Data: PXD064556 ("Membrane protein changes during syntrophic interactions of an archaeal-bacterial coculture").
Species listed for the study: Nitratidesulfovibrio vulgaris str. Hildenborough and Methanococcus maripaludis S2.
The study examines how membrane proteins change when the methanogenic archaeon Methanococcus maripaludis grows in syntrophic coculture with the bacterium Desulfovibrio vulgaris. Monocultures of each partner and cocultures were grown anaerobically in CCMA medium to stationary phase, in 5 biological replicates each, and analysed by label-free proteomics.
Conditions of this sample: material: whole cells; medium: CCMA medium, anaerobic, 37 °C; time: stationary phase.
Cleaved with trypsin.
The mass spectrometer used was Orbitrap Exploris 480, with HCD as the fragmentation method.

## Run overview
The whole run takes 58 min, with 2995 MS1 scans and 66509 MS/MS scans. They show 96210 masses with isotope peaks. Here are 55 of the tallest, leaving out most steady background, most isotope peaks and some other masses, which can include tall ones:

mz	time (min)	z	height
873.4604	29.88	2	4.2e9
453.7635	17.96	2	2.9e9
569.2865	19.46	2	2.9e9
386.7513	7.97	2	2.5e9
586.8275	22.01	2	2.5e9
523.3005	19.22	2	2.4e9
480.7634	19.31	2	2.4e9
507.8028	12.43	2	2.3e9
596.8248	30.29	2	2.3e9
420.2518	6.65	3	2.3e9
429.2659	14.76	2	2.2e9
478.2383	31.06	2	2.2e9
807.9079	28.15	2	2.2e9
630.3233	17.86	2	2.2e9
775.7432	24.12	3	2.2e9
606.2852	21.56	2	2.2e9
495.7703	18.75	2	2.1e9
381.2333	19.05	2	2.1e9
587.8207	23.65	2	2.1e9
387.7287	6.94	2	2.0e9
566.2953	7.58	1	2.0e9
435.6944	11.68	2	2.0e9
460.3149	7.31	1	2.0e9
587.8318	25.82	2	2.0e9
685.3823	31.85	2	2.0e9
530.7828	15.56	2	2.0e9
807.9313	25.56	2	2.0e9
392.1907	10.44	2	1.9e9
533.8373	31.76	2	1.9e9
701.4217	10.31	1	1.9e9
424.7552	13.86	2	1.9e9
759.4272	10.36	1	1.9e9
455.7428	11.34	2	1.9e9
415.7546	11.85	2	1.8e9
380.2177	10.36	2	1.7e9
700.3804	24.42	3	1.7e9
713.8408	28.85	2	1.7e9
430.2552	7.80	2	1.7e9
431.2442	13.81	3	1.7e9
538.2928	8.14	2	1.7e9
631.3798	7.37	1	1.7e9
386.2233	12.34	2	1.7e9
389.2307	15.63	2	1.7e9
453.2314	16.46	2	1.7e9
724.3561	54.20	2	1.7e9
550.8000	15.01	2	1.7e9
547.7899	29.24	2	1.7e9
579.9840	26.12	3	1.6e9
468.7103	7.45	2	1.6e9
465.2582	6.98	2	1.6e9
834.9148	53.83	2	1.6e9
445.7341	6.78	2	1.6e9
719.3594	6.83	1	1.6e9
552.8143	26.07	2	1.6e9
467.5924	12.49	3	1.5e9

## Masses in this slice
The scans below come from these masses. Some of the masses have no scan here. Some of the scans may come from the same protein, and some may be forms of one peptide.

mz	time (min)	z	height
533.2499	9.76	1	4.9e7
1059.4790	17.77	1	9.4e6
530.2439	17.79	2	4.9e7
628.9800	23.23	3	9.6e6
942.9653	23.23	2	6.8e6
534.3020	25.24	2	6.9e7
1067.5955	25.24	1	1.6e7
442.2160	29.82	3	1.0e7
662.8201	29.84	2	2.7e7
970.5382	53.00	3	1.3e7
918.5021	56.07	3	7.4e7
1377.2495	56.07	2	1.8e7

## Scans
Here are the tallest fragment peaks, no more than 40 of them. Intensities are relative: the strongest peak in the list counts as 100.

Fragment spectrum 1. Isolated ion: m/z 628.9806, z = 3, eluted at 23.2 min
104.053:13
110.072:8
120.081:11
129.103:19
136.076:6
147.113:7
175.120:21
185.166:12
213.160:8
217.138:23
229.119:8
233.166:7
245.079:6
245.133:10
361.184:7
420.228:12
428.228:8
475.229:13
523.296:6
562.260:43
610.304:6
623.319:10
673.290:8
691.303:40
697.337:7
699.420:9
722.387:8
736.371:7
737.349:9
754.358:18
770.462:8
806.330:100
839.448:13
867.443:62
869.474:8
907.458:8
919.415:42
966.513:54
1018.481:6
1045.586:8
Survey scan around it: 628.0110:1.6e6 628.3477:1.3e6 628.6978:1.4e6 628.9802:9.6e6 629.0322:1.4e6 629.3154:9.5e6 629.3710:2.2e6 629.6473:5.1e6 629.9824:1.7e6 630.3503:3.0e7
Ions assigned: 175.12 [y1] | 361.18 [y3] | 475.23 [y4] | 562.26 [y5] | 691.30 [y6] | 806.33 [y7] | 919.42 [y8] | 1018.48 [y9] | 245.13 [b2] | 610.30 [b5] | 697.34 [b6] | 754.36 [b7] | 867.44 [b8] | 966.51 [b9] | 673.29 [y6-H2O] | 217.14 [a2] | 839.45 [a8] | 185.17 [LV-CO internal] | 213.16 [LV internal] | 229.12 [VE internal] | 245.08 [DE internal] | 104.05 [immonium M] | 110.07 [immonium H]
Candidate peptides:
1. MLVEHSGLVIDESNADR, near certain
From: 3-oxoacyl-[acyl-carrier-protein] synthase 2 (fabF, Q72CS9, Nitratidesulfovibrio vulgaris)

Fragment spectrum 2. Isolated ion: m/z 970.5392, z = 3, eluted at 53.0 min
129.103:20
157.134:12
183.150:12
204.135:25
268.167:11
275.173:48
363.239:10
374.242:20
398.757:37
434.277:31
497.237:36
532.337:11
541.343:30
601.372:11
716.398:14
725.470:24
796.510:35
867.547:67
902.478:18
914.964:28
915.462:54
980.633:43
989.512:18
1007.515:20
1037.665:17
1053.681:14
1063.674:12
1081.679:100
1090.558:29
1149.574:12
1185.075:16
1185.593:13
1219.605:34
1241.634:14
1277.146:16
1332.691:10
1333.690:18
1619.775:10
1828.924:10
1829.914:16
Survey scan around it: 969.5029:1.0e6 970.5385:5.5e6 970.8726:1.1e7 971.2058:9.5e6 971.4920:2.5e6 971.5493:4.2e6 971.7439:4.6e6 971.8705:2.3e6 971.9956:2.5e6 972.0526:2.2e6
Ions assigned: 204.14 [y2] | 275.17 [y3] | 374.24 [y4] | 601.37 [y6] | 716.40 [y7] | 902.48 [y8] | 989.51 [y9] | 1090.56 [y10] | 1219.61 [y11] | 1332.69 [y12] | 1828.92 [y17] | 914.96 [y17++] | 725.47 [b7] | 363.24 [b7++] | 796.51 [b8] | 398.76 [b8++] | 867.55 [b9] | 434.28 [b9++] | 980.63 [b10] | 1081.68 [b11] | 541.34 [b11++] | 129.10 [y1-H2O] | 1063.67 [b11-H2O] | 532.34 [b11-H2O++] | 1053.68 [a11] | 268.17 [PLG internal] | 497.24 [PLGND internal] | 915.46 [y17++ isotope] | 1829.91 [y17 isotope]
Candidate peptides:
1. RVVVTGLAALTPLGNDIETSWDNLVAGK, near certain
From: 3-oxoacyl-[acyl-carrier-protein] synthase 2 (fabF, Q72CS9, Nitratidesulfovibrio vulgaris)

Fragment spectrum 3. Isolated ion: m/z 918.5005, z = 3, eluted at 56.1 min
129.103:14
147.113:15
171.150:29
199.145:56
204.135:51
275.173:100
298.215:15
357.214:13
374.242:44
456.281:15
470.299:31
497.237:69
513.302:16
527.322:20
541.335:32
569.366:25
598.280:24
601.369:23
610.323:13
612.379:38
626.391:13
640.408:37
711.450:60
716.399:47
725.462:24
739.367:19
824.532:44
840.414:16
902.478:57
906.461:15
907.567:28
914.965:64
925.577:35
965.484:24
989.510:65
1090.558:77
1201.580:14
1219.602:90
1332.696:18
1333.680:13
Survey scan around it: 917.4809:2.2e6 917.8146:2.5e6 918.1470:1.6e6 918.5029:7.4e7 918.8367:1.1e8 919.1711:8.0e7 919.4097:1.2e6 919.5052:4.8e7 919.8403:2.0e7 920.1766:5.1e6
Compared with scan 2, this peptide measures about 156.12 Da lighter. Shared peaks include scan 2's y6, y7, y8, y9, y10, y11, y12 and y17++. Moved by the same mass: scan 2's b7 to 569.37 (b6 here), b8 to 640.41 (b7 here), b10 to 824.53 (b9 here), b11 to 925.58 (b10 here).
Ions assigned: 147.11 [y1] | 204.14 [y2] | 275.17 [y3] | 374.24 [y4] | 601.37 [y6] | 716.40 [y7] | 902.48 [y8] | 989.51 [y9] | 1090.56 [y10] | 1219.60 [y11] | 1332.70 [y12] | 914.97 [y17++] | 965.48 [y18++] | 199.15 [b2] | 298.22 [b3] | 456.28 [b5] | 569.37 [b6] | 640.41 [b7] | 711.45 [b8] | 824.53 [b9] | 925.58 [b10] | 129.10 [y1-H2O] | 357.21 [y4-NH3] | 470.30 [y5-NH3] | 1201.58 [y11-H2O] | 906.46 [y17-NH3++] | 907.57 [b10-H2O] | 171.15 [a2] | 497.24 [PLGND internal] | 610.32 [PLGNDI internal]
Candidate peptides:
1. VVVTGLAALTPLGNDIETSWDNLVAGK, near certain
From: 3-oxoacyl-[acyl-carrier-protein] synthase 2 (fabF, Q72CS9, Nitratidesulfovibrio vulgaris)

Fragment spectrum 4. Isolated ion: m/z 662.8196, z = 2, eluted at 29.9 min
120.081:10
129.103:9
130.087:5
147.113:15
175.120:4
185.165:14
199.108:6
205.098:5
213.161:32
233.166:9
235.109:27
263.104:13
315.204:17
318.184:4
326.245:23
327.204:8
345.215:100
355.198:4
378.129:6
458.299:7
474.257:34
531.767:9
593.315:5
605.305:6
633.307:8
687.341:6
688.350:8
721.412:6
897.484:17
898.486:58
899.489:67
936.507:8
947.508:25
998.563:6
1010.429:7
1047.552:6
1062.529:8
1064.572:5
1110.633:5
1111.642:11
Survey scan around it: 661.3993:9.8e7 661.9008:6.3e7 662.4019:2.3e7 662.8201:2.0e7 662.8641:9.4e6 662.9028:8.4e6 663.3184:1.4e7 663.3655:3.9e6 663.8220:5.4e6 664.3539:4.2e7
Ions assigned: 147.11 [y1] | 315.20 [y3] | 593.32 [y5] | 721.41 [y6] | 947.51 [y8] | 474.26 [y8++] | 1062.53 [y9] | 531.77 [y9++] | 605.31 [y10++] | 263.10 [b2] | 378.13 [b3] | 1010.43 [b8] | 129.10 [y1-H2O] | 130.09 [y1-NH3] | 235.11 [a2] | 355.20 [PEK internal] | 633.31 [PEKFM internal] | 120.08 [immonium F]
Candidate peptides:
1. DFDPEKFMPAK, near certain
From: 3-oxoacyl-[acyl-carrier-protein] synthase 2 (fabF, Q72CS9, Nitratidesulfovibrio vulgaris)

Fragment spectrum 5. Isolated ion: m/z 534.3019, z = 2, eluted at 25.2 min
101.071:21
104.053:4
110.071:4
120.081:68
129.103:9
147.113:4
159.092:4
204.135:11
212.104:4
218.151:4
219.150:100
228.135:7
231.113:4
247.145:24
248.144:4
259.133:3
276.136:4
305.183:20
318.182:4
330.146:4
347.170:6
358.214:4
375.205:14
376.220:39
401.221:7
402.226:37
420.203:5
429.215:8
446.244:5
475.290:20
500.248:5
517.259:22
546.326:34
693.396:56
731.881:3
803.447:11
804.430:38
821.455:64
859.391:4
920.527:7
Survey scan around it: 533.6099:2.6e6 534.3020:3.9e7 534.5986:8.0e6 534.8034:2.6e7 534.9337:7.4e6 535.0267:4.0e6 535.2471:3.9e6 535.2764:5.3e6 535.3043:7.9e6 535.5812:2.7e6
Ions assigned: 147.11 [y1] | 204.14 [y2] | 305.18 [y3] | 376.22 [y4] | 475.29 [y5] | 546.33 [y6] | 693.40 [y7] | 821.46 [y8] | 920.53 [y9] | 247.15 [b2] | 375.21 [b3] | 129.10 [y1-H2O] | 358.21 [y4-H2O] | 803.45 [y8-H2O] | 804.43 [y8-NH3] | 402.23 [y8-H2O++] | 219.15 [a2] | 228.14 [VQ internal] | 276.14 [QF internal] | 318.18 [FAV internal] | 347.17 [QFA internal] | 446.24 [VQFA internal] | 101.07 [immonium Q] | 120.08 [immonium F]
Candidate peptides:
1. FVQFAVATGK, near certain
From: 3-oxoacyl-[acyl-carrier-protein] synthase 2 (fabF, Q72CS9, Nitratidesulfovibrio vulgaris)

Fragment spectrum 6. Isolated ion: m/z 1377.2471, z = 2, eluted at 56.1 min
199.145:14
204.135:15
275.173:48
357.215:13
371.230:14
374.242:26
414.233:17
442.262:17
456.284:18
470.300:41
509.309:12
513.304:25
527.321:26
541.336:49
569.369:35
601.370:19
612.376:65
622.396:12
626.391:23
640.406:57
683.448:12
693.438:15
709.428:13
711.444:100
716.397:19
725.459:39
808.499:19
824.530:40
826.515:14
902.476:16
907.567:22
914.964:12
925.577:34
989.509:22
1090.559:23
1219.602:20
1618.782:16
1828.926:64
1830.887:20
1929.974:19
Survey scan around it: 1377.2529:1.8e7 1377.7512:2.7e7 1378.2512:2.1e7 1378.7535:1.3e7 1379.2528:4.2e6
The same neutral mass as scan 3, in a different charge state and at about the same time. Recurring here: that scan's y4, y6, y7, y8, y9, y10, y11 and y17++.
Ions assigned: 204.14 [y2] | 275.17 [y3] | 374.24 [y4] | 601.37 [y6] | 716.40 [y7] | 902.48 [y8] | 989.51 [y9] | 1090.56 [y10] | 1219.60 [y11] | 1618.78 [y15] | 1828.93 [y17] | 914.96 [y17++] | 1929.97 [y18] | 199.15 [b2] | 456.28 [b5] | 569.37 [b6] | 640.41 [b7] | 711.44 [b8] | 824.53 [b9] | 925.58 [b10] | 357.22 [y4-NH3] | 470.30 [y5-NH3] | 622.40 [b7-H2O] | 693.44 [b8-H2O] | 907.57 [b10-H2O] | 683.45 [a8] | 371.23 [VTGL internal]
Candidate peptides:
1. VVVTGLAALTPLGNDIETSWDNLVAGK, near certain
From: 3-oxoacyl-[acyl-carrier-protein] synthase 2 (fabF, Q72CS9, Nitratidesulfovibrio vulgaris)

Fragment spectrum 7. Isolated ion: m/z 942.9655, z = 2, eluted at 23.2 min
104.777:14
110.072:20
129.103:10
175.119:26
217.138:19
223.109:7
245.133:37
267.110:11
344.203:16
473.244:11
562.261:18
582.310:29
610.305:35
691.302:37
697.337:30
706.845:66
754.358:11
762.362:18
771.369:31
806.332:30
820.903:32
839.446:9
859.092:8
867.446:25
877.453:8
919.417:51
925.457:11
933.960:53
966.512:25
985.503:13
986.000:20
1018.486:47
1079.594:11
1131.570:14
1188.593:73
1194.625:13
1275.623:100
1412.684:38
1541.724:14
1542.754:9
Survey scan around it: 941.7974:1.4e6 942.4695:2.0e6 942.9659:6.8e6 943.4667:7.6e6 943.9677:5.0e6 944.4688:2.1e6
Same neutral mass as scan 1, in a different charge state and at about the same time. Shared peaks include that scan's b8, b9, y1, y5, y6, y7, y8 and y9.
Ions assigned: 175.12 [y1] | 562.26 [y5] | 691.30 [y6] | 806.33 [y7] | 919.42 [y8] | 1018.49 [y9] | 1131.57 [y10] | 1188.59 [y11] | 1275.62 [y12] | 1412.68 [y13] | 706.85 [y13++] | 1541.72 [y14] | 771.37 [y14++] | 820.90 [y15++] | 245.13 [b2] | 344.20 [b3] | 473.24 [b4] | 610.31 [b5] | 697.34 [b6] | 754.36 [b7] | 867.45 [b8] | 966.51 [b9] | 1079.59 [b10] | 1194.63 [b11] | 762.36 [y14-H2O++] | 217.14 [a2] | 582.31 [a5] | 839.45 [a8] | 933.96 [parent-H2O++] | 267.11 [EH internal] | 110.07 [immonium H]
Candidate peptides:
1. MLVEHSGLVIDESNADR, near certain
From: 3-oxoacyl-[acyl-carrier-protein] synthase 2 (fabF, Q72CS9, Nitratidesulfovibrio vulgaris)

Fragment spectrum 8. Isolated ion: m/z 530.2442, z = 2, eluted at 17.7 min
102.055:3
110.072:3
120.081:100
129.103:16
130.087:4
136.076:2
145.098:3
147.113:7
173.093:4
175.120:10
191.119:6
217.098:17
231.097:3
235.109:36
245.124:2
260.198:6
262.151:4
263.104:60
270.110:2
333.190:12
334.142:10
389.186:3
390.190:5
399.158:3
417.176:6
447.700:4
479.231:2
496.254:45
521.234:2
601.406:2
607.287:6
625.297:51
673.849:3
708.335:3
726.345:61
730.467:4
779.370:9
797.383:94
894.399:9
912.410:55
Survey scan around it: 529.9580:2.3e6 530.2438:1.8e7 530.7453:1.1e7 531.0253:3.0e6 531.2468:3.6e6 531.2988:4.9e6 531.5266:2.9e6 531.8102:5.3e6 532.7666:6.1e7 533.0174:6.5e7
Ions assigned: 175.12 [y1] | 262.15 [y2] | 333.19 [y3] | 496.25 [y4] | 625.30 [y5] | 726.35 [y6] | 797.38 [y7] | 912.41 [y8] | 263.10 [b2] | 334.14 [b3] | 245.12 [y2-NH3] | 479.23 [y4-NH3] | 607.29 [y5-H2O] | 708.34 [y6-H2O] | 779.37 [y7-H2O] | 390.19 [y7-H2O++] | 894.40 [y8-H2O] | 447.70 [y8-H2O++] | 417.18 [b4-H2O] | 235.11 [a2] | 521.23 [parent-H2O++] | 145.10 [AT-CO internal] | 173.09 [AT internal] | 231.10 [TE internal] | 102.06 [immonium E] | 120.08 [immonium F] | 136.08 [immonium Y]
Candidate peptides:
1. FDATEYASR, near certain
From: 3-oxoacyl-[acyl-carrier-protein] synthase 2 (fabF, Q72CS9, Nitratidesulfovibrio vulgaris)

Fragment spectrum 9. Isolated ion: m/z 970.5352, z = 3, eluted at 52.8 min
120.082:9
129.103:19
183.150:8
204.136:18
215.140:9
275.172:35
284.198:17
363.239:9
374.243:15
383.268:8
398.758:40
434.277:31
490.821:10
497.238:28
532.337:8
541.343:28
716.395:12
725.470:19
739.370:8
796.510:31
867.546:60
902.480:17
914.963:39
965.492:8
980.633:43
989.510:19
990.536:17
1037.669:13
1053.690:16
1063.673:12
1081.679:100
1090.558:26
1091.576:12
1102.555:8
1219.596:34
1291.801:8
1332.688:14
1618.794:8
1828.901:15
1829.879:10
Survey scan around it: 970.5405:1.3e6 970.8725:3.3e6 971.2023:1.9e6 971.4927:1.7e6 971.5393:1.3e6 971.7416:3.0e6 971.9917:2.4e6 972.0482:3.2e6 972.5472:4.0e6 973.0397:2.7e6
The same precursor as scan 2 and at about the same time. Shared peaks include scan 2's y7, y8, y9, y10, y11, y12, y17 and y17++.
Ions assigned: 204.14 [y2] | 275.17 [y3] | 374.24 [y4] | 716.40 [y7] | 902.48 [y8] | 989.51 [y9] | 1090.56 [y10] | 1219.60 [y11] | 1332.69 [y12] | 1618.79 [y15] | 1828.90 [y17] | 914.96 [y17++] | 965.49 [y18++] | 725.47 [b7] | 363.24 [b7++] | 796.51 [b8] | 398.76 [b8++] | 867.55 [b9] | 434.28 [b9++] | 980.63 [b10] | 490.82 [b10++] | 1081.68 [b11] | 541.34 [b11++] | 1291.80 [b13] | 129.10 [y1-H2O] | 120.08 [b2-NH3++] | 1063.67 [b11-H2O] | 532.34 [b11-H2O++] | 1053.69 [a11] | 215.14 [LT internal] | 284.20 [LVA internal] | 497.24 [PLGND internal]
Candidate peptides:
1. RVVVTGLAALTPLGNDIETSWDNLVAGK, near certain
From: 3-oxoacyl-[acyl-carrier-protein] synthase 2 (fabF, Q72CS9, Nitratidesulfovibrio vulgaris)

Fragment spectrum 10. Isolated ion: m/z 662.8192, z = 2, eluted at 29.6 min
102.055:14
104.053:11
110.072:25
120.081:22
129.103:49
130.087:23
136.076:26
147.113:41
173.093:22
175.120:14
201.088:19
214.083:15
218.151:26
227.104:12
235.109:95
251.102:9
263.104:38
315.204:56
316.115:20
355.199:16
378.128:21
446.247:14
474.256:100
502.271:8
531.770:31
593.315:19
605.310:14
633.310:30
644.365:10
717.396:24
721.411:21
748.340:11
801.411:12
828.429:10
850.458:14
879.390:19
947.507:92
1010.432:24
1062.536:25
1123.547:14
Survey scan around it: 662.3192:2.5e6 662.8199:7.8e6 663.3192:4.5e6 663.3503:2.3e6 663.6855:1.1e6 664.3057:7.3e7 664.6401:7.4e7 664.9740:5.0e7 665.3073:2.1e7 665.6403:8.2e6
Same precursor as scan 4 and at about the same time. The peaks in common include scan 4's y3, y5, y6, y8, y8++, y9, y9++ and y10++.
Ions assigned: 147.11 [y1] | 218.15 [y2] | 315.20 [y3] | 446.25 [y4] | 593.32 [y5] | 721.41 [y6] | 850.46 [y7] | 947.51 [y8] | 474.26 [y8++] | 1062.54 [y9] | 531.77 [y9++] | 605.31 [y10++] | 263.10 [b2] | 378.13 [b3] | 879.39 [b7] | 1010.43 [b8] | 129.10 [y1-H2O] | 130.09 [y1-NH3] | 235.11 [a2] | 227.10 [PE internal] | 355.20 [PEK internal] | 502.27 [PEKF internal] | 633.31 [PEKFM internal] | 102.06 [immonium E] | 104.05 [immonium M] | 120.08 [immonium F]
Candidate peptides:
1. DFDPEKFMPAK, near certain
From: 3-oxoacyl-[acyl-carrier-protein] synthase 2 (fabF, Q72CS9, Nitratidesulfovibrio vulgaris)

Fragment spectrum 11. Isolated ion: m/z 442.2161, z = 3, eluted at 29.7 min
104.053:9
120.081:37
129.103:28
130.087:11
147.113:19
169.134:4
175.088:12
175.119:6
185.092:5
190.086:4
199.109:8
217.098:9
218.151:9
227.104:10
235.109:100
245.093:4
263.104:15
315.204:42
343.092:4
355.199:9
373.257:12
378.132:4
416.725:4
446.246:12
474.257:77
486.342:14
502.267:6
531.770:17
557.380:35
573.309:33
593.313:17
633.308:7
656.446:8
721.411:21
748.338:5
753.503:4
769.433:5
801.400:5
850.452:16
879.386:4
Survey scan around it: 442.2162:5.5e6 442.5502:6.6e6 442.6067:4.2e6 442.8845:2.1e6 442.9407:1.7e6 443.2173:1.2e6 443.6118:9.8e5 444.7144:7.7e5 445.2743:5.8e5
Same neutral mass as scan 4, at another charge and at about the same time. The peaks in common include that scan's b2, b3, y1, y3, y5, y6, y8++ and y9++.
Ions assigned: 147.11 [y1] | 218.15 [y2] | 315.20 [y3] | 446.25 [y4] | 593.31 [y5] | 721.41 [y6] | 850.45 [y7] | 474.26 [y8++] | 531.77 [y9++] | 263.10 [b2] | 378.13 [b3] | 879.39 [b7] | 129.10 [y1-H2O] | 130.09 [y1-NH3] | 416.73 [y7-H2O++] | 245.09 [b2-H2O] | 235.11 [a2] | 199.11 [PE-CO internal] | 227.10 [PE internal] | 355.20 [PEK internal] | 502.27 [PEKF internal] | 633.31 [PEKFM internal] | 104.05 [immonium M] | 120.08 [immonium F]
Candidate peptides:
1. DFDPEKFMPAK, near certain
From: 3-oxoacyl-[acyl-carrier-protein] synthase 2 (fabF, Q72CS9, Nitratidesulfovibrio vulgaris)

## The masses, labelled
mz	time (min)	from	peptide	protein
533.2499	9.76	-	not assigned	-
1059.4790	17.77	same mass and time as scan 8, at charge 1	FDATEYASR	fabF
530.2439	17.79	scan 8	FDATEYASR	fabF
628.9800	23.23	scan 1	MLVEHSGLVIDESNADR	fabF
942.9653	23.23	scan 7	MLVEHSGLVIDESNADR	fabF
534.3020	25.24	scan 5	FVQFAVATGK	fabF
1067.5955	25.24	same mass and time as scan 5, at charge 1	FVQFAVATGK	fabF
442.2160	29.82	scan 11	DFDPEKFMPAK	fabF
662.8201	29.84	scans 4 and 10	DFDPEKFMPAK	fabF
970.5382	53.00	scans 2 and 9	RVVVTGLAALTPLGNDIETSWDNLVAGK	fabF
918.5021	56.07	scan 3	VVVTGLAALTPLGNDIETSWDNLVAGK	fabF
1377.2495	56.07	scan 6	VVVTGLAALTPLGNDIETSWDNLVAGK	fabF

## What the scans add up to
- Scans 1, 2, 3, 4, 5, 6, 7, 8, 9, 10 and 11: 6 peptides of 3-oxoacyl-[acyl-carrier-protein] synthase 2 (fabF, Q72CS9, Nitratidesulfovibrio vulgaris). These scans cover residues 5-32, 41-49, 56-66 and 74-100 of its 415 residues.